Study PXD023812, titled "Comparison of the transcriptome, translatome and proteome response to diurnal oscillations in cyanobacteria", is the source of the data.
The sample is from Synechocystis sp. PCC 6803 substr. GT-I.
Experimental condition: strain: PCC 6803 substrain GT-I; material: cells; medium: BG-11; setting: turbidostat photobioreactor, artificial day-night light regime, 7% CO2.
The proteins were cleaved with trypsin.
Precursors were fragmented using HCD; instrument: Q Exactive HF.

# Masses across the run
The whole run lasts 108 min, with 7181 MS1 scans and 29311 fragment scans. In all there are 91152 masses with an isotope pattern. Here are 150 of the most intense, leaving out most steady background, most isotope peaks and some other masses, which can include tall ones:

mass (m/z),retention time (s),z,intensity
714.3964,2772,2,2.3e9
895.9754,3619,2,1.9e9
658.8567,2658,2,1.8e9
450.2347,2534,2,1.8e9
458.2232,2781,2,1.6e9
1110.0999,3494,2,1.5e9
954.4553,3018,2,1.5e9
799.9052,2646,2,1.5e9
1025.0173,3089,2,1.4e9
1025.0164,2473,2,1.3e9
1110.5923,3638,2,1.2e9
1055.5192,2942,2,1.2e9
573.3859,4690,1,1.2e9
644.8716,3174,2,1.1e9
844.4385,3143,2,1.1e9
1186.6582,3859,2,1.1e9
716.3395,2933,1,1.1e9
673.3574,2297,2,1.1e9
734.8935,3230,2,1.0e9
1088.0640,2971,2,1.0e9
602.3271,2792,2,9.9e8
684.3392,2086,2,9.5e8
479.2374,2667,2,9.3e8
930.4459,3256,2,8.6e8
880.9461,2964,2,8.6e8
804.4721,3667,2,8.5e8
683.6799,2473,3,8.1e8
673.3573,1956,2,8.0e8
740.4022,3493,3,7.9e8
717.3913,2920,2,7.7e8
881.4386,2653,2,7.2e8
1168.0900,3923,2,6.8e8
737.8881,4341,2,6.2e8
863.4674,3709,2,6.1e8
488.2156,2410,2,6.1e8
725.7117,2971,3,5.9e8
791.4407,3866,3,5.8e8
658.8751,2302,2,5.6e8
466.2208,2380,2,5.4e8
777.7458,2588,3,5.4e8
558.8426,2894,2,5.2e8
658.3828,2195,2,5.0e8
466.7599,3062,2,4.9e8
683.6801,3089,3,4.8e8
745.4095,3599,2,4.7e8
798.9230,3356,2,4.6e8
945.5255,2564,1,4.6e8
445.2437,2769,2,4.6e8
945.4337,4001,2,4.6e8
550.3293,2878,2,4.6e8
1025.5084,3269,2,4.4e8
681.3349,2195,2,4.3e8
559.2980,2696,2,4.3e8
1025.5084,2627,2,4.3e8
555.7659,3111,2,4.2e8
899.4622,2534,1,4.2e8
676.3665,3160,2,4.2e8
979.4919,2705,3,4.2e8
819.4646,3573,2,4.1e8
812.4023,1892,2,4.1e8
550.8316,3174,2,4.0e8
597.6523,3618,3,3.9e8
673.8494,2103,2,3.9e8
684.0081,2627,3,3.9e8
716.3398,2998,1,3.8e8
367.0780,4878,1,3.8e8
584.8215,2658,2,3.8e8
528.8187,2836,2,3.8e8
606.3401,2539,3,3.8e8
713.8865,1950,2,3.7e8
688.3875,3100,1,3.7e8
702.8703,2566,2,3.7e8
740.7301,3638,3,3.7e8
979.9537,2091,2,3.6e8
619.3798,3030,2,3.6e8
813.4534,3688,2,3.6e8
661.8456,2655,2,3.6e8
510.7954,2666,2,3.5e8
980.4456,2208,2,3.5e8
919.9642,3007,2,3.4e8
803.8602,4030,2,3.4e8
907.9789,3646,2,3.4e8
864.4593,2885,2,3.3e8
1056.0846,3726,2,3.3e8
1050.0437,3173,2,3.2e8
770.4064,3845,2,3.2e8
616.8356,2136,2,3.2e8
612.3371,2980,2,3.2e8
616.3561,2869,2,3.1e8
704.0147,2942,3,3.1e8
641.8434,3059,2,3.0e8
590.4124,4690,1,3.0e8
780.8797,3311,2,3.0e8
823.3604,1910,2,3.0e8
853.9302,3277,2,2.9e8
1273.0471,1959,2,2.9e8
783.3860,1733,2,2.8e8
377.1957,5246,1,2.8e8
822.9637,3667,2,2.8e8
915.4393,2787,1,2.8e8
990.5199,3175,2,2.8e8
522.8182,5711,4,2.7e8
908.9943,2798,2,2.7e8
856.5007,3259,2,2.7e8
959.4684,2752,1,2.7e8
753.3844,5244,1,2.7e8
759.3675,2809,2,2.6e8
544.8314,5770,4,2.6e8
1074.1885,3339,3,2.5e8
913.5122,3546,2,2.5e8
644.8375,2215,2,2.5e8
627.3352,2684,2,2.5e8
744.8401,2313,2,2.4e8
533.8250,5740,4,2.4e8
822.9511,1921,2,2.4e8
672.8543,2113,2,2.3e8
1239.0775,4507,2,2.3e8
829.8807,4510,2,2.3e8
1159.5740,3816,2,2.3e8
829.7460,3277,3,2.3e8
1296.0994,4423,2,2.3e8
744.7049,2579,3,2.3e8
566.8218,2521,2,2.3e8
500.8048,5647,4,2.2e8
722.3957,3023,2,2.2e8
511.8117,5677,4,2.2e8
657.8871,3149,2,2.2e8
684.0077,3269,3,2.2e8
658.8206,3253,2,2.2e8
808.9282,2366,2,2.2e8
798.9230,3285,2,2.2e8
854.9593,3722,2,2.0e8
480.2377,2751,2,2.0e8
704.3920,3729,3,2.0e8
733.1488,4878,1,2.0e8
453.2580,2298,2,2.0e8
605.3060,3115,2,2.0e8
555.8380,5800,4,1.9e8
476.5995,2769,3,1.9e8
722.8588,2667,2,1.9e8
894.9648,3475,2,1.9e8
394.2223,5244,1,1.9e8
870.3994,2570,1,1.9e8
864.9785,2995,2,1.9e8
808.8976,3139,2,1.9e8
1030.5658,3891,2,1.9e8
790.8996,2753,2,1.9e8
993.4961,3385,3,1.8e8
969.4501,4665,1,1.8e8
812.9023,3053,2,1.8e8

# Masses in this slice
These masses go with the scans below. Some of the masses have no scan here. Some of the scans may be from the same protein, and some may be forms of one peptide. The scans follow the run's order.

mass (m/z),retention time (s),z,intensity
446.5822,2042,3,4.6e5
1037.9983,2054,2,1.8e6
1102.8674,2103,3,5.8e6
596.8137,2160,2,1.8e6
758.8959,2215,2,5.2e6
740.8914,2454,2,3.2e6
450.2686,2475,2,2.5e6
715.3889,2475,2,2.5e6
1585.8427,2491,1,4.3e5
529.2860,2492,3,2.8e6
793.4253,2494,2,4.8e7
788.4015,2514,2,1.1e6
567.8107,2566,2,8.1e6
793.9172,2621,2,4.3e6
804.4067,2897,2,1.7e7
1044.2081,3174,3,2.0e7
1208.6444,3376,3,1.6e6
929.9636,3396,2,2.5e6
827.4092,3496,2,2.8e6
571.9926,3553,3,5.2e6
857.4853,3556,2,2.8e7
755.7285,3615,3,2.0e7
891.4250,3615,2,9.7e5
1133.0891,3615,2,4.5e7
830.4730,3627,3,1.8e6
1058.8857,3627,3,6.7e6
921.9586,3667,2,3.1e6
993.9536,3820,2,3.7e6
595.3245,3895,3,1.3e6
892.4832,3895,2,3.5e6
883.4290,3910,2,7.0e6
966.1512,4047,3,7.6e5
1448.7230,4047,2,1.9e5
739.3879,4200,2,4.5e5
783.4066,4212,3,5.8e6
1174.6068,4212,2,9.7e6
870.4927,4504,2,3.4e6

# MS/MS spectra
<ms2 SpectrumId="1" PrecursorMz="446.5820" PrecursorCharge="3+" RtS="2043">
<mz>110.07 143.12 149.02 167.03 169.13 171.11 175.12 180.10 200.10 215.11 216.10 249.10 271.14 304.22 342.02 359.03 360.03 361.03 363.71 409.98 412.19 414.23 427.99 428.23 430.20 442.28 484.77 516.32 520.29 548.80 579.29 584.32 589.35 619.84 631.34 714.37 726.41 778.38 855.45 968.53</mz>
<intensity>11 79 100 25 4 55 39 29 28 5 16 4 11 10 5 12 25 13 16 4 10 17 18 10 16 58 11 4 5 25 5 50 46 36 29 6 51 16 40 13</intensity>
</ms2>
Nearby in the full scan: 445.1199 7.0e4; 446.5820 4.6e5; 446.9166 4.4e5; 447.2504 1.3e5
Peak annotations:
175.12	y1 +R
442.28	y4 +PVA
589.35	y5 +F
726.41	y6 +H
363.71	y6++
855.45	y7 +E
428.23	y7++
968.53	y8 +L
484.77	y8++
520.29	y9++ +A
548.80	y10++ +G
584.32	y11++ +A
619.84	y12++ +A
171.11	b2 +VA
143.12	a2
200.10	int. AAG
271.14	int. AAGA
110.07	imm. H
Best match: VAAGALEHFPVAR
Posterior probability: 0.99
Could also be: none in contention

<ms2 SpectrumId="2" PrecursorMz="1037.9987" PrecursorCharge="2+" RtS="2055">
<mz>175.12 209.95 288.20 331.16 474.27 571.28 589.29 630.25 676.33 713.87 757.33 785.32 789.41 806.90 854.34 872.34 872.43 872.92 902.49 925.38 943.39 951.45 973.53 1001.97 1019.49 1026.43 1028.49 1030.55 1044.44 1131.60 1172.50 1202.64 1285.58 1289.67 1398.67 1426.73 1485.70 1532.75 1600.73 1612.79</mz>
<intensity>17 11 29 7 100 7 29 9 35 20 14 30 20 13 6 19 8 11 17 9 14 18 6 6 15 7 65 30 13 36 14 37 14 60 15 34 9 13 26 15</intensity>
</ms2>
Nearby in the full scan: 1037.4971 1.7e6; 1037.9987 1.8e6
Peak annotations:
175.12	y1 +R
288.20	y2 +I
474.27	y4 +GE
589.29	y5 +N(deam)
676.33	y6 +S
789.41	y7 +L
902.49	y8 +L
973.53	y9 +A
1030.55	y10 +G
1131.60	y11 +T
1202.64	y12 +A
1289.67	y13 +S
1426.73	y14 +H
713.87	y14++
1612.79	y16 +GE
806.90	y16++
872.43	y17++ +M
951.45	y19++ +GT
1001.97	y20++ +T
331.16	b4
785.32	b8
943.39	b10 +SA
1044.44	b11 +T
1172.50	b13 +GA
1285.58	b14 +L
1398.67	b15 +L
1485.70	b16 +S
1600.73	b17 +N(deam)
571.28	y5-H2O
630.25	b7-H2O
854.34	b9-H2O
925.38	b10-H2O
1026.43	b11-H2O
757.33	a8
1028.49	parent-H2O++
872.92	y17++ isotope
Best match: ATGTMGEHSATGALLSN(deam)GEIR selected as M+1
Posterior probability: 0.90
Could also be: none in contention

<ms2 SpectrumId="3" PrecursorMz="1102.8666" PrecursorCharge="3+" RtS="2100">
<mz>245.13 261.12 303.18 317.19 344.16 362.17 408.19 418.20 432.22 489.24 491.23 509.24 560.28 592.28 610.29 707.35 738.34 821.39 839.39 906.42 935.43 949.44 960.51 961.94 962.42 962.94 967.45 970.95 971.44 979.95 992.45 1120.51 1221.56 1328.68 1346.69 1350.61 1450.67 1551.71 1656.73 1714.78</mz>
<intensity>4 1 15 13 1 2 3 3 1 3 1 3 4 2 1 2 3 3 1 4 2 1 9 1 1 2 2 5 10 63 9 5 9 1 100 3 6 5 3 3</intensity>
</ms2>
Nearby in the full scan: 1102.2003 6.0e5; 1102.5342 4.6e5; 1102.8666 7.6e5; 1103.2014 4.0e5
Peak annotations: nothing assigned
Best match: no confident match

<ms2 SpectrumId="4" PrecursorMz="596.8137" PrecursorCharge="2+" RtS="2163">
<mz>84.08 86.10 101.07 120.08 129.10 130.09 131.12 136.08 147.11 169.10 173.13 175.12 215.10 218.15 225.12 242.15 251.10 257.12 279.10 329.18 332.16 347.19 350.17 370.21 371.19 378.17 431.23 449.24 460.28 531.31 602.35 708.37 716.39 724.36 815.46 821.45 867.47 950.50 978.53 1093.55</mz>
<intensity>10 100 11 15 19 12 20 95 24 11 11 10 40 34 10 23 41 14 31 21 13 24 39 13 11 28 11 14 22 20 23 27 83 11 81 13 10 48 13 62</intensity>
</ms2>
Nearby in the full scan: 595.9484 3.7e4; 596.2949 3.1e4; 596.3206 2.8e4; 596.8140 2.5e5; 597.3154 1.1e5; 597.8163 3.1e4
Peak annotations:
147.11	y1 +K
218.15	y2 +A
347.19	y3 +E
460.28	y4 +I
531.31	y5 +A
602.35	y6 +A
716.39	y7 +N
815.46	y8 +V
978.53	y9 +Y
1093.55	y10 +N(deam)
215.10	b2 +VN(deam)
378.17	b3 +Y
129.10	y1-H2O
130.09	y1-NH3
329.18	y3-H2O
350.17	a3
251.10	int. N(deam)Y-CO
257.12	int. NAA
279.10	int. N(deam)Y
370.21	int. NAAI
84.08	imm. K-NH3
86.10	imm. L/I
136.08	imm. Y
Best match: VN(deam)YVNAAIEAK
Posterior probability: 0.99
Could also be: none in contention

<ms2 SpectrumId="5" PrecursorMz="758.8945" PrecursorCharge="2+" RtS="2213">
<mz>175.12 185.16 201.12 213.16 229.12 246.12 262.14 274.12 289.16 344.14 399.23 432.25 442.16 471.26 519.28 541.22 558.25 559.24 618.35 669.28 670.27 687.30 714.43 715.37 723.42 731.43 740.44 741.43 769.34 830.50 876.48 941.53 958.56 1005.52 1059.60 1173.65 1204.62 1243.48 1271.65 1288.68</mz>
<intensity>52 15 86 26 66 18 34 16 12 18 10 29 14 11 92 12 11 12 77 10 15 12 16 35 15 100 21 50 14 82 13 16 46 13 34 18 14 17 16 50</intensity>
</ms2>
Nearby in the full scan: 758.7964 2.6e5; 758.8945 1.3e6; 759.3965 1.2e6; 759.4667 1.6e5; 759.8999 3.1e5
Peak annotations: nothing assigned
Best match: not identified

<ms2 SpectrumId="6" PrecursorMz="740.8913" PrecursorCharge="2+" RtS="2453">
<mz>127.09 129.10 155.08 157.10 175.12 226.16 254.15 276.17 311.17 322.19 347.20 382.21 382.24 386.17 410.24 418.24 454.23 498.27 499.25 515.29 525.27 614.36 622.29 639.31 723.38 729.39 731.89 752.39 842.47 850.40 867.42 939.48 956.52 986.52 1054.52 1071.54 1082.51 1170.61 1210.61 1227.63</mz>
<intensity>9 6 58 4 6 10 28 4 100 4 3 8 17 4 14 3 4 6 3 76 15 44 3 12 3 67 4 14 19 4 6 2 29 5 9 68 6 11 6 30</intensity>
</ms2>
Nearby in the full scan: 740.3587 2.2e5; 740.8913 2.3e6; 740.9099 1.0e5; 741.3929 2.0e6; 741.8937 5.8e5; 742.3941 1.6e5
Peak annotations:
175.12	y1 +R
276.17	y2 +T
347.20	y3 +A
418.24	y4 +A
515.29	y5 +P
614.36	y6 +V
729.39	y7 +D
842.47	y8 +I
956.52	y9 +N
1071.54	y10 +D
1170.61	y11 +V
1227.63	y12 +G
155.08	b2 +(+26)-AG
254.15	b3 +V
311.17	b4 +G
410.24	b5 +V
525.27	b6 +D
639.31	b7 +N
752.39	b8 +I
867.42	b9 +D
498.27	y5-NH3
939.48	y9-NH3
1054.52	y10-NH3
1210.61	y12-NH3
622.29	b7-NH3
850.40	b9-NH3
127.09	a2
226.16	a3
382.24	a5
731.89	parent-H2O++
129.10	int. GV-CO
157.10	int. GV
386.17	int. GVDN
Best match: (+26)-AGVGVDNIDVPAATR
Posterior probability: 0.90
Could also be: none in contention

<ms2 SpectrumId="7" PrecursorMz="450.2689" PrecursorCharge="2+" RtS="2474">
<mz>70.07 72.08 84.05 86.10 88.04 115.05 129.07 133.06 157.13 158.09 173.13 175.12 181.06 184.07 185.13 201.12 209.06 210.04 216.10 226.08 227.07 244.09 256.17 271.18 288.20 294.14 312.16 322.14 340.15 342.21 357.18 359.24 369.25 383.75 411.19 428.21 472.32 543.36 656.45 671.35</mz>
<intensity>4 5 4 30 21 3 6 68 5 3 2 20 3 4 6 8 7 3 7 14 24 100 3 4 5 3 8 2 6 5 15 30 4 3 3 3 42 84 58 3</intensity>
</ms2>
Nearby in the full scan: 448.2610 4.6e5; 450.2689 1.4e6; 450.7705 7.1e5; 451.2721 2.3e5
Peak annotations:
175.12	y1 +R
288.20	y2 +L
359.24	y3 +A
472.32	y4 +I
543.36	y5 +A
656.45	y6 +L
244.09	b2 +DQ
357.18	b3 +L
428.21	b4 +A
158.09	y1-NH3
271.18	y2-NH3
342.21	y3-NH3
226.08	b2-H2O
227.07	b2-NH3
340.15	b3-NH3
411.19	b4-NH3
88.04	a1
216.10	a2
157.13	int. LA-CO
185.13	int. LA
256.17	int. AIA
369.25	int. LAIA
84.05	imm. Q-NH3
86.10	imm. L/I
Best match: DQLAIALR
Posterior probability: 0.99
Could also be: none in contention

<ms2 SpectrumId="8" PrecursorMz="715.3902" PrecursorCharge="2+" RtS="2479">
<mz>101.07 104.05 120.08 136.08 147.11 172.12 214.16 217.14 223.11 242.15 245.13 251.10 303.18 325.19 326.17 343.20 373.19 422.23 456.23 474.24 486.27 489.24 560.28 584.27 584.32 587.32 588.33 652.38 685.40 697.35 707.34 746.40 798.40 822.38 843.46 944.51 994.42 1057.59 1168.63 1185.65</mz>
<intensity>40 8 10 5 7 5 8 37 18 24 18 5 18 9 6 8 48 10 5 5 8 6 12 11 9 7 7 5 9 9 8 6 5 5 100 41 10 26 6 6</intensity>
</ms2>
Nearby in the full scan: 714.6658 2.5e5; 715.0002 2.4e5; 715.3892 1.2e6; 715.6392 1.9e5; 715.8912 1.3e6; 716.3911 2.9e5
Peak annotations:
147.11	y1 +K
588.33	y5
746.40	y7 +SA
843.46	y8 +P
422.23	y8++
944.51	y9 +T
1057.59	y10 +L
1185.65	y11 +Q
245.13	b2 +ML
373.19	b3 +Q
486.27	b4 +L
587.32	b5 +T
1168.63	y11-NH3
584.32	y11-H2O++
217.14	a2
214.16	int. LQ-CO
242.15	int. LQ
325.19	int. QLT-H2O
343.20	int. QLT
584.27	int. PSAAQE
101.07	imm. Q
104.05	imm. M
Best match: MLQLTPSAAQEIK
Posterior probability: 0.99
Could also be: none in contention

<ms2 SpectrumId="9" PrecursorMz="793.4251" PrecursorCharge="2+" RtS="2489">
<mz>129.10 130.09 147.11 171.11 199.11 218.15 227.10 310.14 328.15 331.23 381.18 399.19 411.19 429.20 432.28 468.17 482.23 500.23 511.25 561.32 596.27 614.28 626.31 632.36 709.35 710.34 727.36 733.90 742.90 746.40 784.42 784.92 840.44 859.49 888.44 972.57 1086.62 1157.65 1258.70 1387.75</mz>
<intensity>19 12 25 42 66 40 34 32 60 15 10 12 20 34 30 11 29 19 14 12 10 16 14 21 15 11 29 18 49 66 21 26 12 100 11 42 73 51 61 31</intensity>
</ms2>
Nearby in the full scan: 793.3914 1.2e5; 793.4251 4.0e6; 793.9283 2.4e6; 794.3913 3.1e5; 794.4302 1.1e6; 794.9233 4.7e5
Peak annotations:
147.11	y1 +K
218.15	y2 +A
331.23	y3 +L
432.28	y4 +T
561.32	y5 +E
632.36	y6 +A
746.40	y7 +N
859.49	y8 +I
972.57	y9 +L
1086.62	y10 +N
1157.65	y11 +A
1258.70	y12 +T
1387.75	y13 +E
742.90	y14++ +P
199.11	b2 +TP
328.15	b3 +E
429.20	b4 +T
500.23	b5 +A
614.28	b6 +N
727.36	b7 +L
840.44	b8 +I
129.10	y1-H2O
130.09	y1-NH3
733.90	y14-H2O++
310.14	b3-H2O
411.19	b4-H2O
482.23	b5-H2O
596.27	b6-H2O
709.35	b7-H2O
710.34	b7-NH3
171.11	a2
784.42	parent-H2O++
784.92	parent-NH3++
227.10	int. PE
399.19	int. PETA
626.31	int. PETANL
Best match: TPETANLINAETLAK
Posterior probability: 0.99
Could also be: none in contention

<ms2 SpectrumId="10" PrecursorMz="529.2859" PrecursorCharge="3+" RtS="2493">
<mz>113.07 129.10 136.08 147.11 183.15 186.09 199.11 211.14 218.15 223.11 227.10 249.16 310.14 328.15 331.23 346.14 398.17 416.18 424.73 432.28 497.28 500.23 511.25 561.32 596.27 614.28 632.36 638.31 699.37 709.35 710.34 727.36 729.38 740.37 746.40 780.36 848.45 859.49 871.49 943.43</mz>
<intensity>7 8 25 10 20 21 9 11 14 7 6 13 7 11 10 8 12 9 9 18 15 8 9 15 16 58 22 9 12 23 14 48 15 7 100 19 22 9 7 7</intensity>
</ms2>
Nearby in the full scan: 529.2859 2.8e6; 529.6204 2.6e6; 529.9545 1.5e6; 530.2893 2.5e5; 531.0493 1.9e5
The same neutral mass as scan 9, at another charge and at about the same time. Recurring here: that scan's y1, y2, y3, y4, y5, y6, y7 and y8.
Peak annotations:
147.11	y1 +K
218.15	y2 +A
331.23	y3 +L
432.28	y4 +T
561.32	y5 +E
632.36	y6 +A
746.40	y7 +N
859.49	y8 +I
199.11	b2 +TP
328.15	b3 +E
500.23	b5 +TA
614.28	b6 +N
727.36	b7 +L
129.10	y1-H2O
729.38	y7-NH3
310.14	b3-H2O
596.27	b6-H2O
709.35	b7-H2O
710.34	b7-NH3
699.37	a7
186.09	int. AN
227.10	int. PE
416.18	int. ETAN
Best match: TPETANLINAETLAK
Posterior probability: 0.99
Could also be: none in contention

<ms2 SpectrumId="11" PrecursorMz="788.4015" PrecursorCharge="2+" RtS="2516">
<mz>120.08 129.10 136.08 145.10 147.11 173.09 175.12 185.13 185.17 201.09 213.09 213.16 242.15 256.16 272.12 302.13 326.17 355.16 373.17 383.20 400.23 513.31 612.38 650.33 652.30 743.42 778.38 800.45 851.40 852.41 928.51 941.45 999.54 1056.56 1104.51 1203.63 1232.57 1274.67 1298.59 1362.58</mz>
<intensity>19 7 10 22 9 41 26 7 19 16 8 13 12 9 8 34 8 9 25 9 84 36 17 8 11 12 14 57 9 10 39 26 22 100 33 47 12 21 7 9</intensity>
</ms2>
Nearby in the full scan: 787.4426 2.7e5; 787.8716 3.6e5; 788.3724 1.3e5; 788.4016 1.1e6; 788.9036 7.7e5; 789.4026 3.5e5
Peak annotations:
175.12	y1 +R
400.23	y3 +PQ
513.31	y4 +L
612.38	y5 +V
743.42	y6 +M
800.45	y7 +G
928.51	y8 +Q
999.54	y9 +A
1056.56	y10 +G
1203.63	y11 +F
1274.67	y12 +A
173.09	b2 +TA
302.13	b3 +E
373.17	b4 +A
383.20	y3-NH3
355.16	b4-H2O
145.10	a2
185.17	int. VL-CO
201.09	int. AE
213.16	int. VL
272.12	int. AEA
120.08	imm. F
Best match: TAEAFGAQGMVLPQR
Posterior probability: 0.99
Could also be: none in contention

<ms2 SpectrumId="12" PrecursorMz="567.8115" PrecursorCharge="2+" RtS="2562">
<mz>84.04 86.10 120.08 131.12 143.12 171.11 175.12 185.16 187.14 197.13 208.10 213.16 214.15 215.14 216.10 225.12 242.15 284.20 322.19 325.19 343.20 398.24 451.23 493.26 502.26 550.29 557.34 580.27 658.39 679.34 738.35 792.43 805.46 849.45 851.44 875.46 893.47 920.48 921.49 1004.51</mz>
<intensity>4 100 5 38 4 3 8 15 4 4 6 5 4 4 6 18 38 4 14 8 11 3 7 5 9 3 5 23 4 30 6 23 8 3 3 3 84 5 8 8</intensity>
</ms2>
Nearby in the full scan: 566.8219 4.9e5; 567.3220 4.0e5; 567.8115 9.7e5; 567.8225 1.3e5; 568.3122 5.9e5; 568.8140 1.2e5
Peak annotations:
175.12	y1 +R
322.19	y2 +F
451.23	y3 +E
580.27	y4 +E
679.34	y5 +V
792.43	y6 +L
893.47	y7 +T
242.15	b2 +LQ
343.20	b3 +T
875.46	y7-H2O
1004.51	y8-NH3
502.26	y8-H2O++
225.12	b2-NH3
325.19	b3-H2O
214.15	a2
185.16	int. LV-CO
187.14	int. TL-CO
197.13	int. TL-H2O
213.16	int. LV
215.14	int. TL
84.04	imm. E-H2O
86.10	imm. L/I
120.08	imm. F
Best match: LQTLVEEFR
Posterior probability: 0.99
Could also be: none in contention

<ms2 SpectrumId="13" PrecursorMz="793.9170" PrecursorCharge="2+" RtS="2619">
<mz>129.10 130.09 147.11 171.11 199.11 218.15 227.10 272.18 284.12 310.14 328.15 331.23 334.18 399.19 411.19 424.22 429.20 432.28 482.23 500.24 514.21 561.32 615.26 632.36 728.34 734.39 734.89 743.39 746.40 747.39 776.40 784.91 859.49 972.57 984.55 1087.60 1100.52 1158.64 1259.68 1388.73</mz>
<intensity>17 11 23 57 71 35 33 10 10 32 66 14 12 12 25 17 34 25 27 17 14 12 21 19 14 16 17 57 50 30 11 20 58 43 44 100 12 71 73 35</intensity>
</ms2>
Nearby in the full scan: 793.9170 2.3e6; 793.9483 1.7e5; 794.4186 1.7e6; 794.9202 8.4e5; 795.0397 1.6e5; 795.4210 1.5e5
Relative to scan 10, the neutral mass is about 0.98 Da heavier. Shared peaks include that scan's y1, y2, y3, y4, y5, y6, y7 and y8. Shifted by that mass: scan 10's b6 to 615.26, b7 to 728.34.
Peak annotations:
147.11	y1 +K
218.15	y2 +A
331.23	y3 +L
432.28	y4 +T
561.32	y5 +E
632.36	y6 +A
746.40	y7 +N
859.49	y8 +I
972.57	y9 +L
1087.60	y10 +N(deam)
1158.64	y11 +A
1259.68	y12 +T
1388.73	y13 +E
743.39	y14++ +P
199.11	b2 +TP
328.15	b3 +E
429.20	b4 +T
500.24	b5 +A
615.26	b6 +N(deam)
728.34	b7 +L
129.10	y1-H2O
130.09	y1-NH3
734.39	y14-H2O++
310.14	b3-H2O
411.19	b4-H2O
482.23	b5-H2O
171.11	a2
784.91	parent-H2O++
227.10	int. PE
399.19	int. PETA
514.21	int. PETAN(deam)
734.89	y14-H2O++ isotope
Best match: TPETAN(deam)LINAETLAK
Posterior probability: 0.99
Could also be: none in contention

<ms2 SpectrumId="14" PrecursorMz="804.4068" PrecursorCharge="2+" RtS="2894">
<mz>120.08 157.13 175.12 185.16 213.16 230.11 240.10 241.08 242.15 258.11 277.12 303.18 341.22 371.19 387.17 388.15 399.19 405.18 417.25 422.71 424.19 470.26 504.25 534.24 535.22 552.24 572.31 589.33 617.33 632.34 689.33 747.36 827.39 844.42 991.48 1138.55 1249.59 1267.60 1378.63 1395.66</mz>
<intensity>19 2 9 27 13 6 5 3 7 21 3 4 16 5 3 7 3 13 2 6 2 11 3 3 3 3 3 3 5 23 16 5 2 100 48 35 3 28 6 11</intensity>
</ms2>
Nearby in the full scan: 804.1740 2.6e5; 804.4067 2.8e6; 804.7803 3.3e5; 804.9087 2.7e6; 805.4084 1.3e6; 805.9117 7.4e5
Peak annotations:
175.12	y1 +R
417.25	y3 +LE
632.34	y5 +SQ
747.36	y6 +D
844.42	y7 +P
422.71	y7++
991.48	y8 +F
1138.55	y9 +F
1267.60	y10 +E
1395.66	y11 +Q
213.16	b2 +VI
341.22	b3 +Q
470.26	b4 +E
617.33	b5 +F
827.39	y7-NH3
1249.59	y10-H2O
1378.63	y11-NH3
689.33	y11-H2O++
185.16	a2
589.33	a5
230.11	int. QE-CO
240.10	int. QE-H2O
242.15	int. IQ
258.11	int. QE
277.12	int. EF
371.19	int. IQE
387.17	int. QEF-H2O
405.18	int. QEF
424.19	int. EFF
552.24	int. QEFF
120.08	imm. F
Best match: VIQEFFPDSQLER
Posterior probability: 0.99
Could also be: none in contention

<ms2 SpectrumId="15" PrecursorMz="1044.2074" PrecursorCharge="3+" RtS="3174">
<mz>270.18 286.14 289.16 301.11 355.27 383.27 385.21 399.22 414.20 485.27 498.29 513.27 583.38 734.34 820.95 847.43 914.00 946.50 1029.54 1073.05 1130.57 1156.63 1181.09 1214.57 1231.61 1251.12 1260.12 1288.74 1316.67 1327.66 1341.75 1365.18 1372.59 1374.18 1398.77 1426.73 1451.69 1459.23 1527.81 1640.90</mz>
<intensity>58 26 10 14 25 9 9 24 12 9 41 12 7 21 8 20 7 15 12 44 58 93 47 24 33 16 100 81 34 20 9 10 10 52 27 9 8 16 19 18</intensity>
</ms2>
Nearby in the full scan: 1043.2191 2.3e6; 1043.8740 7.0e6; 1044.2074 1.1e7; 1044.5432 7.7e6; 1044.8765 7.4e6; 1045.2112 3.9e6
Peak annotations:
289.16	y3 +GGR
734.34	y7
847.43	y8 +I
946.50	y9 +V
1156.63	y11 +PI
1341.75	y13 +GK
1398.77	y14 +G
1527.81	y15 +E
1640.90	y16 +L
820.95	y16++
914.00	y18++ +SV
1029.54	y20++ +C(cam)A
1073.05	y21++ +S
1130.57	y22++ +N(deam)
1181.09	y23++ +T
1231.61	y24++ +T
1260.12	y25++ +G
1316.67	y26++ +L
1374.18	y27++ +D
1459.23	y29++ +GI
270.18	b3 +VIG
383.27	b4 +I
498.29	b5 +D
1251.12	y25-H2O++
1365.18	y27-H2O++
1214.57	b12-H2O
355.27	a4
286.14	int. GID
399.22	int. IGID
Best match: VIGIDLGTTN(deam)SC(cam)ASVLEGGKPIVITNTEGGR selected as M+1
Posterior probability: 0.90
Could also be: none in contention

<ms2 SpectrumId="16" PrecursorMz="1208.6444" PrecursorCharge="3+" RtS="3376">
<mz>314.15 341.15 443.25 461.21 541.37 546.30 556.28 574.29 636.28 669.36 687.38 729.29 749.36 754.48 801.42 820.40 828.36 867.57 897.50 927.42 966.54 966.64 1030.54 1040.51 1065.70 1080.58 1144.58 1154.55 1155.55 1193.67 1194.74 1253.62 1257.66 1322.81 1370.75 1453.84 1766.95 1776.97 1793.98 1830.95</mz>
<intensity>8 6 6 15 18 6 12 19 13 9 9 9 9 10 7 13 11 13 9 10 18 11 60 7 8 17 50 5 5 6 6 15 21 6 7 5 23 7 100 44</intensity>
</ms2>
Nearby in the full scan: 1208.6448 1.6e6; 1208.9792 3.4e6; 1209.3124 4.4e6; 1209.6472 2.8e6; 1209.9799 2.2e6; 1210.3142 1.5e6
Peak annotations: nothing assigned
Best match: no reliable match

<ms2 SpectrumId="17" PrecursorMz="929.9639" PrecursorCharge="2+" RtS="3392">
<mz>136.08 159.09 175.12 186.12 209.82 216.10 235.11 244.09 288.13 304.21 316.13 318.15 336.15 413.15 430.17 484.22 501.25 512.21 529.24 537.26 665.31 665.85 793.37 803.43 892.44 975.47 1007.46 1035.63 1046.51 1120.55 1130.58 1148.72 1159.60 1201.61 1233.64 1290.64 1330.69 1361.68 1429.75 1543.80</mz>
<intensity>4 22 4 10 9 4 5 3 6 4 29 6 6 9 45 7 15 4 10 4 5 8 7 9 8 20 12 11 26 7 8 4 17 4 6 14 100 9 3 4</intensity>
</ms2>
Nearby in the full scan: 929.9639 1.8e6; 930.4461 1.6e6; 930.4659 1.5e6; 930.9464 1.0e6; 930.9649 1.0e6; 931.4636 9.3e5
Peak annotations:
537.26	y4
665.31	y5 +Q
793.37	y6 +Q
892.44	y7 +V
1007.46	y8 +D
1120.55	y9 +L
1233.64	y10 +L
1330.69	y11 +P
665.85	y11++
1429.75	y12 +V
1543.80	y13 +N
316.13	b2 +WE
430.17	b3 +N
529.24	b4 +V
413.15	b3-NH3
512.21	b4-NH3
288.13	a2
501.25	a4
244.09	int. EN
159.09	imm. W
Best match: WENVPLLDVQQMC(cam)VK
Posterior probability: 0.99
Could also be: none in contention
Likely interfering peptide: YATYAMLAGDASILDER (2+, m/z 930.44): y1 175.12, b2 235.11, b3 336.15, y7 803.43, y9 975.47, y10 1046.51, y11 1159.60, y12 1290.64, y13 1361.68

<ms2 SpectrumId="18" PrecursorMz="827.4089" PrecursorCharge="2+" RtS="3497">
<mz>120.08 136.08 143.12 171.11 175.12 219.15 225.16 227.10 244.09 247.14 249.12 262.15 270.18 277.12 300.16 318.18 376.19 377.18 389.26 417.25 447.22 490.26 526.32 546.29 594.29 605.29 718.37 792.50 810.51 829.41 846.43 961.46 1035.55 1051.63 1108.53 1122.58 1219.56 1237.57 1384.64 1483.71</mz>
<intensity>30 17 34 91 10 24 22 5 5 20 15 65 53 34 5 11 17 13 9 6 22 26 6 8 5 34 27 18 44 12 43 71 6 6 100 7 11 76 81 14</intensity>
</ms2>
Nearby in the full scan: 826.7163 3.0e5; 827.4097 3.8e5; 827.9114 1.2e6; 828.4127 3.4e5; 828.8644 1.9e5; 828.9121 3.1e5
Peak annotations:
175.12	y1 +R
262.15	y2 +S
377.18	y3 +D
490.26	y4 +L
605.29	y5 +D
718.37	y6 +L
846.43	y7 +Q
961.46	y8 +D
1108.53	y9 +F
1237.57	y10 +E
1384.64	y11 +F
1483.71	y12 +V
171.11	b2 +VA
270.18	b3 +V
417.25	b4 +F
546.29	b5 +E
829.41	y7-NH3
1219.56	y10-H2O
143.12	a2
389.26	a4
219.15	int. VF-CO
244.09	int. DQ
247.14	int. VF
249.12	int. FE-CO
277.12	int. FE
318.18	int. AVF
376.19	int. VFE
447.22	int. AVFE
120.08	imm. F
Best match: VAVFEFDQLDLDSR
Posterior probability: 0.99
Could also be: none in contention

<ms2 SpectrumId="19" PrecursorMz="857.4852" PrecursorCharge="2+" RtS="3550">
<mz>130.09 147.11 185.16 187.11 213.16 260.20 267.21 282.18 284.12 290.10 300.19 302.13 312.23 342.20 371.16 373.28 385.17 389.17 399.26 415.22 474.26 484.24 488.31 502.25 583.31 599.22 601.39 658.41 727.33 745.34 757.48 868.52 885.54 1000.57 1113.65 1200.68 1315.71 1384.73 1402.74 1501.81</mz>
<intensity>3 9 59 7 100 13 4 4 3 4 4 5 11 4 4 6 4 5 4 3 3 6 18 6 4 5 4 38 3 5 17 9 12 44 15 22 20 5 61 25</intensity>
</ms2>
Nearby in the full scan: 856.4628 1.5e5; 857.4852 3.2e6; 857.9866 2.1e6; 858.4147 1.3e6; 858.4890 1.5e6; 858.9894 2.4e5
Peak annotations:
147.11	y1 +K
260.20	y2 +L
373.28	y3 +I
488.31	y4 +D
601.39	y5 +I
658.41	y6 +G
757.48	y7 +V
885.54	y8 +Q
1000.57	y9 +D
1113.65	y10 +I
1200.68	y11 +S
1315.71	y12 +D
1402.74	y13 +S
1501.81	y14 +V
213.16	b2 +VL
312.23	b3 +V
399.26	b4 +S
130.09	y1-NH3
868.52	y8-NH3
1384.73	y13-H2O
583.31	b6-H2O
185.16	a2
187.11	int. VS
282.18	int. LVS-H2O
284.12	int. VSD-H2O
290.10	int. SDS
300.19	int. LVS
302.13	int. VSD
342.20	int. IDI
389.17	int. VSDS
415.22	int. LVSD
Best match: VLVSDSIDQVGIDILK
Posterior probability: 0.99
Could also be: none in contention

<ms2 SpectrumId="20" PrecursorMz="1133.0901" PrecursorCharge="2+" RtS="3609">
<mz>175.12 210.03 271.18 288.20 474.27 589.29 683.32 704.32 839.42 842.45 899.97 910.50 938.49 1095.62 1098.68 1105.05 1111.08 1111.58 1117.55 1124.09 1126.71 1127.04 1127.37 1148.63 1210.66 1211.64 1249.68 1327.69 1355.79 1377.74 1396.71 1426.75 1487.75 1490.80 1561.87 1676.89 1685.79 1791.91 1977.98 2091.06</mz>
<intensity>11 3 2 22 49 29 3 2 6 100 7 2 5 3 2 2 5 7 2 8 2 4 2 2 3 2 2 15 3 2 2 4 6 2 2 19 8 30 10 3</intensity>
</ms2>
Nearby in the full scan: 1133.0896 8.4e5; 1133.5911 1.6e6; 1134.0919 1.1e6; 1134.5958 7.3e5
Peak annotations:
175.12	y1 +R
288.20	y2 +I
474.27	y4 +GE
589.29	y5 +D
704.32	y6 +D
1117.55	y10
1327.69	y12 +PL
1426.75	y13 +V
842.45	y15++ +TR
899.97	y16++ +D
683.32	b6
839.42	b7 +R
938.49	b8 +V
1148.63	b10 +PL
1249.68	b11 +T
1377.74	b12 +Q
1676.89	b15 +ALD
1791.91	b16 +D
1977.98	b18 +GE
2091.06	b19 +I
271.18	y2-NH3
910.50	a8
1124.09	parent-H2O++
Best match: (pyro)-QLLEDTRVPLTQALDDGEIR
Posterior probability: 0.99
Could also be: none in contention

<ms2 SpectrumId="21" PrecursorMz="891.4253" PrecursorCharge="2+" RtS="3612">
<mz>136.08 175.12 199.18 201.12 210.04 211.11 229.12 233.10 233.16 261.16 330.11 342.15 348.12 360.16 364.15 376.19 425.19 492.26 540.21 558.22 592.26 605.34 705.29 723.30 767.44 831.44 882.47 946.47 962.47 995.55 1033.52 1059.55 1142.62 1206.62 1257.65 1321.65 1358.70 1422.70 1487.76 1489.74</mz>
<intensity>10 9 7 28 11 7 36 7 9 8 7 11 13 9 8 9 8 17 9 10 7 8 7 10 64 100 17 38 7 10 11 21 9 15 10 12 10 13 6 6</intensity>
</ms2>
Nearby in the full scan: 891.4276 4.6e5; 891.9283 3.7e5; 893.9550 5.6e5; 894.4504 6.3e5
Peak annotations:
175.12	y1 +R
492.26	y4 +GLM(ox)
605.34	y5 +I
831.44	y7 +PE
946.47	y8 +D
1059.55	y9 +L
1206.62	y10 +F
1321.65	y11 +D
1422.70	y12 +T
229.12	b2 +EV
360.16	b3 +M
723.30	b6 +TDF
767.44	y7-CH4SO
882.47	y8-CH4SO
995.55	y9-CH4SO
1142.62	y10-CH4SO
1257.65	y11-CH4SO
1358.70	y12-CH4SO
1489.74	y13-CH4SO
211.11	b2-H2O
342.15	b3-H2O
558.22	b5-H2O
705.29	b6-H2O
201.12	a2
233.10	int. MT
233.16	int. FL-CO
261.16	int. FL
330.11	int. MTD-H2O
348.12	int. MTD
364.15	int. TDF
376.19	int. DFL
Best match: EVMTDFLDPEIGLM(ox)R
Posterior probability: 0.99
Could also be: none in contention

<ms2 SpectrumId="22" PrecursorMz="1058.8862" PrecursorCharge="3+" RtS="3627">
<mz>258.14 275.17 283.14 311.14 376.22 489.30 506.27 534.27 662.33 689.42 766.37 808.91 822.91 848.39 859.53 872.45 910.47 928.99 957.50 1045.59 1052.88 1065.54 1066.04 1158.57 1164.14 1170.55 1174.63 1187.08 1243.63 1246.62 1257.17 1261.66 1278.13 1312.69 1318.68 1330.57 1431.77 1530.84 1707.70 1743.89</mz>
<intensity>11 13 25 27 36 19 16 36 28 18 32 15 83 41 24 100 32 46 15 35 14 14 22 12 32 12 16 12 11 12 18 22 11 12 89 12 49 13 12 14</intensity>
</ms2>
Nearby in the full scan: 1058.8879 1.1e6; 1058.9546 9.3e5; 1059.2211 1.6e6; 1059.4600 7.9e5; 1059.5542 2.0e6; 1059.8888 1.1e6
Peak annotations:
275.17	y2 +QK
376.22	y3 +T
489.30	y4 +L
689.42	y6 +SL
859.53	y8 +GL
1045.59	y10 +GE
1174.63	y11 +E
1261.66	y12 +S
1318.68	y13 +G
1431.77	y14 +I
1530.84	y15 +V
1164.14	y22++
1257.17	y24++ +AD
534.27	b5
662.33	b6 +Q
848.39	b8 +AD
1246.62	b11 +LRE
766.37	b14++ +PMG
822.91	b15++ +L
1743.89	b16 +V
872.45	b16++
928.99	b17++ +I
957.50	b18++ +G
1065.54	b20++ +SE
1158.57	b22++ +GE
1187.08	b23++ +G
1243.63	b24++ +L
258.14	y2-NH3
1312.69	y25-NH3++
1278.13	b25-H2O++
506.27	a5
1052.88	parent-H2O+++
1066.04	b20++ isotope
Best match: (pyro)-QTALHQADLREPMGLVIGSEGEGLSLLTQK
Posterior probability: 0.99
Could also be: none in contention

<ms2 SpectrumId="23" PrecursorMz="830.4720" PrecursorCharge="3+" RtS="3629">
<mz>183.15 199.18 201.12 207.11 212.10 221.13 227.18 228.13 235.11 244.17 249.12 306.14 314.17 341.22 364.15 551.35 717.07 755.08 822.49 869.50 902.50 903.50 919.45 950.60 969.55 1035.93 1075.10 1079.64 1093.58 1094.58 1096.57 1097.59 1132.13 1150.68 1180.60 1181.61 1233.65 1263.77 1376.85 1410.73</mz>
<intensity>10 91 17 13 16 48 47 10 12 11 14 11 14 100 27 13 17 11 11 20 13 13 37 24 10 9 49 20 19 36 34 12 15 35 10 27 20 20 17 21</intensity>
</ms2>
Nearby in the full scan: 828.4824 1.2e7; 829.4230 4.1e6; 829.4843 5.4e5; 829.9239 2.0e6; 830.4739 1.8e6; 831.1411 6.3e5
Peak annotations:
244.17	y2 +PK
551.35	y5 +PIP
950.60	y9
1079.64	y10 +E
1150.68	y11 +A
1263.77	y12 +L
1376.85	y13 +L
869.50	y16++ +ETM
969.55	y18++ +SI
717.07	y20+++ +PN
1132.13	y21++ +N
755.08	y21+++
227.18	b2 +LI
341.22	b3 +N
1075.10	b20++
199.18	a2
201.12	int. SI
212.10	int. NP
228.13	int. IN
314.17	int. LAE
Best match: LINPNSIETMLLAEGTLKPIPPK
Posterior probability: 0.99
Could also be: none in contention

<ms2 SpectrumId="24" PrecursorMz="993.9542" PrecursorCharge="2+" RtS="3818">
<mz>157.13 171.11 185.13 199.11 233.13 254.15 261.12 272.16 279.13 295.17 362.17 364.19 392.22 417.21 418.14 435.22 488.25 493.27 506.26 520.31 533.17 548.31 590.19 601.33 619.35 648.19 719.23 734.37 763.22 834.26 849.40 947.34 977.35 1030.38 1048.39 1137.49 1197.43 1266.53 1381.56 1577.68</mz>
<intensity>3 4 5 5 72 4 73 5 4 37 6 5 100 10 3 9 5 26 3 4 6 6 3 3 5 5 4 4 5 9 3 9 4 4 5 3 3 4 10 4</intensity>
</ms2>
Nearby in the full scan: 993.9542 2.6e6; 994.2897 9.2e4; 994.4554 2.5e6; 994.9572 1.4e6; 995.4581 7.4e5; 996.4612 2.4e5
Peak annotations:
295.17	y2 +YI
392.22	y3 +P
493.27	y4 +T
185.13	b2 +AL
272.16	b3 +S
435.22	b4 +Y
548.31	b5 +L
619.35	b6 +A
734.37	b7 +D
849.40	b8 +D
1137.49	b10 +C(cam)Q
1266.53	b11 +E
1381.56	b12 +D
254.15	b3-H2O
417.21	b4-H2O
601.33	b6-H2O
1577.68	b14-H2O
157.13	a2
520.31	a5
171.11	int. TP-CO
199.11	int. TP
233.13	int. PY-CO
261.12	int. PY
362.17	int. TPY
364.19	int. LSY
418.14	int. C(cam)QE
533.17	int. DC(cam)QE
Best match: ALSYLADDC(cam)QEDITPYI
Posterior probability: 0.99
Could also be: none in contention

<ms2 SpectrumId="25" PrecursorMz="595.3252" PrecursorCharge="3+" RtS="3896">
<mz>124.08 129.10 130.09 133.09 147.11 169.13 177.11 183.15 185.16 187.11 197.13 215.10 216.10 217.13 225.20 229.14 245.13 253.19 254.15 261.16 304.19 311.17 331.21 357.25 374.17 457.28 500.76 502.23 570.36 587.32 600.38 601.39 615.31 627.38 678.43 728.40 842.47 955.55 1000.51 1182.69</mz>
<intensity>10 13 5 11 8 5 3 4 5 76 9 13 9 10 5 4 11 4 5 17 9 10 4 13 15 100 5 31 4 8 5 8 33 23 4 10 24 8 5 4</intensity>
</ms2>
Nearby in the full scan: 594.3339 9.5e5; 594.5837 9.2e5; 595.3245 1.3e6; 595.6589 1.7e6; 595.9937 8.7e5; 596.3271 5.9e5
Peak annotations:
147.11	y1 +K
261.16	y2 +N
457.28	y4 +PV
229.14	y4++
570.36	y5 +I
627.38	y6 +G
842.47	y8 +SQ
955.55	y9 +L
215.10	b2 +DV
129.10	y1-H2O
130.09	y1-NH3
728.40	y13-NH3++
187.11	a2
169.13	int. VP-CO
197.13	int. VP
216.10	int. SQ
217.13	int. PF-CO
245.13	int. PF
311.17	int. PVN
374.17	int. PFE
502.23	int. PFEQ
615.31	int. PFEQL
Best match: DVPFEQLLSQGIPVNK
Posterior probability: 0.99
Could also be: none in contention

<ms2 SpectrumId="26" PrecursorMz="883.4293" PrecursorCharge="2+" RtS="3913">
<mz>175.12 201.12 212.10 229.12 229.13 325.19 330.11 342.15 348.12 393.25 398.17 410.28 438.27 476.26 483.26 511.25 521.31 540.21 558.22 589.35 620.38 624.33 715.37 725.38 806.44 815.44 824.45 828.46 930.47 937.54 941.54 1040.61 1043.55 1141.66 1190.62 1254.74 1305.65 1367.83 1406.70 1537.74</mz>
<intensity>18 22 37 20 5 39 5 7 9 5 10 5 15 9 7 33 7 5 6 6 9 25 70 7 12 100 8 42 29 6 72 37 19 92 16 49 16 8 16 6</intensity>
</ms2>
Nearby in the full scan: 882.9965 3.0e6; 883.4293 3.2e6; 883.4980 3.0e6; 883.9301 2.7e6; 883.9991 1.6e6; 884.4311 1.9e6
Relative to scan 21, the neutral mass is about 15.99 Da lighter. Shared peaks include scan 21's b2 and y1. Moved by the same mass: scan 21's y4 to 476.26, y5 to 589.35, y7 to 815.44, y8 to 930.47, y9 to 1043.55.
Peak annotations:
175.12	y1 +R
476.26	y4 +GLM
589.35	y5 +I
815.44	y7 +PE
930.47	y8 +D
1043.55	y9 +L
1190.62	y10 +F
1305.65	y11 +D
1406.70	y12 +T
1537.74	y13 +M
229.12	b2 +EV
342.15	b3-H2O
558.22	b5-H2O
201.12	a2
330.11	int. MTD-H2O
348.12	int. MTD
Best match: EVMTDFLDPEIGLMR
Posterior probability: 0.99
Could also be: none in contention
Likely interfering peptide: ADPNLLTVILPQSLDR (2+, m/z 883.00): b4 398.17, b5 511.25, b6 624.33, y6 715.37, b7 725.38, b8 824.45, y7 828.46, b9 937.54, y8 941.54, y9 1040.61, y10 1141.66, y11 1254.74, y12 1367.83

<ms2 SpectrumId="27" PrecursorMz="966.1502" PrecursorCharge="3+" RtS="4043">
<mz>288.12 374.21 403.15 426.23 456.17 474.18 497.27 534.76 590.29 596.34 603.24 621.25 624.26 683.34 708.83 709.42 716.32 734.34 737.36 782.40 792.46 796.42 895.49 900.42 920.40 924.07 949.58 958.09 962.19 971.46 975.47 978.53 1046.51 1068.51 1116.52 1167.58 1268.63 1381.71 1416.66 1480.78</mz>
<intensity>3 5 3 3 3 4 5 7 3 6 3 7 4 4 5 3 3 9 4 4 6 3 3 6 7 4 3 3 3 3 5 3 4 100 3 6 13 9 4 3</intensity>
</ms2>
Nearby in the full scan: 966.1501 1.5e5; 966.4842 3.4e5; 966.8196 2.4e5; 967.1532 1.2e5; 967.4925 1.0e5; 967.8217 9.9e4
Peak annotations:
374.21	y3 +AQR
590.29	y5 +TD
737.36	y6 +F
900.42	y7 +Y
971.46	y8 +A
1068.51	y9 +P
534.76	y9++
1167.58	y10 +V
1268.63	y11 +T
1381.71	y12 +I
1480.78	y13 +V
403.15	b4
474.18	b5 +A
621.25	b6 +F
734.34	b7 +L
920.40	b9 +GE
1116.52	b11 +PV
1416.66	b14 +TQA
456.17	b5-H2O
603.24	b6-H2O
716.32	b7-H2O
288.12	int. SEA
426.23	int. PVTQ
497.27	int. PVTQA
596.34	int. PVTQAV
Best match: ADSEAFLGEPVTQAVITVPAYFTDAQR
Posterior probability: 0.99
Could also be: none in contention

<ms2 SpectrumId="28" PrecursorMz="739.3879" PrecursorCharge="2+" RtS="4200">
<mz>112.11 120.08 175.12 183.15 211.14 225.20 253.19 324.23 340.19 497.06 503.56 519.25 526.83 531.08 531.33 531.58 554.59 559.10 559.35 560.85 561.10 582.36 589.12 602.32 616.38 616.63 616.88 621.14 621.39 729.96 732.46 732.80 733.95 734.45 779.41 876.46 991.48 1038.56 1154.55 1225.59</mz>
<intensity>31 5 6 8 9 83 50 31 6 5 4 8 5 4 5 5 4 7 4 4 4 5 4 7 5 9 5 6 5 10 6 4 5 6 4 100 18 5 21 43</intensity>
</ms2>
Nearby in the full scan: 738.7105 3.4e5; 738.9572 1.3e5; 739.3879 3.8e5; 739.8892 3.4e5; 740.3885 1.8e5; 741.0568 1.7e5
Peak annotations:
175.12	y1 +R
519.25	y4 +SQE
779.41	y6 +FI
876.46	y7 +P
991.48	y8 +D
1154.55	y9 +Y
1225.59	y10 +A
253.19	b2 +(+26)-LL
324.23	b3 +A
602.32	b5 +YD
112.11	a1
225.20	a2
120.08	imm. F
Best match: (+26)-LLAYDPFISQER
Posterior probability: 0.70
Could also be: none in contention

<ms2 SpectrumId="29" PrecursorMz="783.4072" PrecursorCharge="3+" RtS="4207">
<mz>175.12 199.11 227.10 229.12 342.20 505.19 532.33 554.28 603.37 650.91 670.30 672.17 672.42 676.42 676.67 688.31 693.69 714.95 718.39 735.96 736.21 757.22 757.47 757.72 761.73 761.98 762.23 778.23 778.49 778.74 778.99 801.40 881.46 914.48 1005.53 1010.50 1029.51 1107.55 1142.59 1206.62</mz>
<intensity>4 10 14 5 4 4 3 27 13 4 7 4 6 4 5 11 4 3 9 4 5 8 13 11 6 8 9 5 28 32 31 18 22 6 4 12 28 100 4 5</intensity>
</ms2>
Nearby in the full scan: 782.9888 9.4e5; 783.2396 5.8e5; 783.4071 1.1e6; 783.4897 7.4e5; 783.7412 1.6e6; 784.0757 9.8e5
Peak annotations:
175.12	y1 +R
532.33	y4 +IML
603.37	y5 +A
718.39	y6 +D
881.46	y7 +Y
1010.50	y8 +E
1107.55	y9 +P
554.28	y9++
1206.62	y10 +V
688.31	b7
801.40	b8 +I
914.48	b9 +I
1029.51	b10 +D
1142.59	b11 +I
670.30	b7-H2O
199.11	int. PE-CO
227.10	int. PE
229.12	int. ID
342.20	int. IID
505.19	int. PEYD
Best match: TGLSEAEIIDIVPEYDAIMLR
Posterior probability: 0.99
Could also be: none in contention

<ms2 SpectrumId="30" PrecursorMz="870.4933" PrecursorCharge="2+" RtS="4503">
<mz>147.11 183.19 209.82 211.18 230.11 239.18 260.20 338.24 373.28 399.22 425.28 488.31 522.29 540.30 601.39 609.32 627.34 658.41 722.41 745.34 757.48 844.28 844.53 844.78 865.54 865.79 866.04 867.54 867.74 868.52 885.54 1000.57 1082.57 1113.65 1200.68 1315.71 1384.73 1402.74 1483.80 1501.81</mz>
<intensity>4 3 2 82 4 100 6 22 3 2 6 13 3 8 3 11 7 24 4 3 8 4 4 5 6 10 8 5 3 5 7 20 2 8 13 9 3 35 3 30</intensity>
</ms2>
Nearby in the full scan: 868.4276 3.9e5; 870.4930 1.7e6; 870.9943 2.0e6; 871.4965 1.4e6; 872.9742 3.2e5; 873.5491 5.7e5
Against scan 19, this peptide measures about 26.02 Da heavier. The peaks in common include scan 19's y7, y8, y9, y10, y11, y12, y13 and y14. Moved by the same mass: that scan's b2 to 239.18, b3 to 338.24, b4 to 425.28.
Peak annotations:
147.11	y1 +K
260.20	y2 +L
373.28	y3 +I
488.31	y4 +D
601.39	y5 +I
658.41	y6 +G
757.48	y7 +V
885.54	y8 +Q
1000.57	y9 +D
1113.65	y10 +I
1200.68	y11 +S
1315.71	y12 +D
1402.74	y13 +S
1501.81	y14 +V
239.18	b2 +(+26)-VL
338.24	b3 +V
425.28	b4 +S
540.30	b5 +D
627.34	b6 +S
1082.57	b10
867.54	y8-H2O
868.52	y8-NH3
1384.73	y13-H2O
1483.80	y14-H2O
522.29	b5-H2O
609.32	b6-H2O
722.41	b7-H2O
211.18	a2
399.22	int. GIDI
Best match: (+26)-VLVSDSIDQVGIDILK
Posterior probability: 0.80
Could also be: none in contention

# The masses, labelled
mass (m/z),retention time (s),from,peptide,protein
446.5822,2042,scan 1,VAAGALEHFPVAR,slr0955
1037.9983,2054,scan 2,ATGTMGEHSATGALLSN(deam)GEIR selected as M+1,serA
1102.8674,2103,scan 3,unassigned,-
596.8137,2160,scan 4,VN(deam)YVNAAIEAK,serA
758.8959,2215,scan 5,unassigned,-
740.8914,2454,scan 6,(+26)-AGVGVDNIDVPAATR,serA
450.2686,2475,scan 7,DQLAIALR,dnaK1
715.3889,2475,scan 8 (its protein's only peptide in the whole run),MLQLTPSAAQEIK,slr1565 (rests on one peptide)
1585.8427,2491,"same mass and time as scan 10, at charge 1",TPETANLINAETLAK,serA
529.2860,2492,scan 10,TPETANLINAETLAK,serA
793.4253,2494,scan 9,TPETANLINAETLAK,serA
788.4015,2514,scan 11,TAEAFGAQGMVLPQR,slr0955
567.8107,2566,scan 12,LQTLVEEFR,dnaK1
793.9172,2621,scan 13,TPETAN(deam)LINAETLAK,serA
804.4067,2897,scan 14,VIQEFFPDSQLER,dnaK1
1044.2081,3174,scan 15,VIGIDLGTTN(deam)SC(cam)ASVLEGGKPIVITNTEGGR selected as M+1,dnaK1
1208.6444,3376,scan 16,unassigned,-
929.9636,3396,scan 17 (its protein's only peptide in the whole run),WENVPLLDVQQMC(cam)VK,aroH (rests on one peptide)
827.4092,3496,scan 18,VAVFEFDQLDLDSR,Sll1049 protein (P72653)
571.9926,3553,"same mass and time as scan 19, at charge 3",VLVSDSIDQVGIDILK,serA
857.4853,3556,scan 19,VLVSDSIDQVGIDILK,serA
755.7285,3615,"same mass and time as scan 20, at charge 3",(pyro)-QLLEDTRVPLTQALDDGEIR,dnaK1
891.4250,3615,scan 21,EVMTDFLDPEIGLM(ox)R,Renin-binding protein (P74124)
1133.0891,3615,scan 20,(pyro)-QLLEDTRVPLTQALDDGEIR,dnaK1
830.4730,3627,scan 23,LINPNSIETMLLAEGTLKPIPPK,slr1972
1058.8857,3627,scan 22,(pyro)-QTALHQADLREPMGLVIGSEGEGLSLLTQK,slr0955
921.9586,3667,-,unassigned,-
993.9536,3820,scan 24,ALSYLADDC(cam)QEDITPYI,Slr1194 protein (P73342)
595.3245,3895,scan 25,DVPFEQLLSQGIPVNK,Sll1049 protein (P72653)
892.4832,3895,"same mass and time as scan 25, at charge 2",DVPFEQLLSQGIPVNK,Sll1049 protein (P72653)
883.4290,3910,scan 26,EVMTDFLDPEIGLMR,Renin-binding protein (P74124)
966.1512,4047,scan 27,ADSEAFLGEPVTQAVITVPAYFTDAQR,dnaK1
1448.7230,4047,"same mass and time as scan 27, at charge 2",ADSEAFLGEPVTQAVITVPAYFTDAQR,dnaK1
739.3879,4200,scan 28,(+26)-LLAYDPFISQER (uncertain),"serA, if the peptide is right"
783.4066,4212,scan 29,TGLSEAEIIDIVPEYDAIMLR,serA
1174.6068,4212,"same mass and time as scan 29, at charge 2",TGLSEAEIIDIVPEYDAIMLR,serA
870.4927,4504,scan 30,(+26)-VLVSDSIDQVGIDILK (uncertain),"serA, if the peptide is right"

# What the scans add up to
- Scans 1, 11 and 22: 3 peptides of Uncharacterized tRNA/rRNA methyltransferase slr0955 (slr0955, P74328). These scans cover residues 237-251, 263-275 and 301-330 of its 384 residues.
- Scans 2, 4, 6, 9, 10, 13, 19 and 29: 6 peptides of D-3-phosphoglycerate dehydrogenase (serA, P73821). These scans cover residues 32-47, 56-76, 98-112, 232-246, 410-420 and 445-465 of its 554 residues. Scans 28 and 30 may belong here too.
- Scans 7, 12, 14, 15, 20 and 27: 6 peptides of Chaperone protein dnaK1 (dnaK1, Q55154). These scans cover residues 4-34, 123-149, 305-324, 346-358, 565-572 and 581-589 of its 692 residues.
- Scans 18 and 25: 2 peptides of Sll1049 protein (sll1049, P72653). These scans cover residues 316-329 and 520-535 of its 564 residues.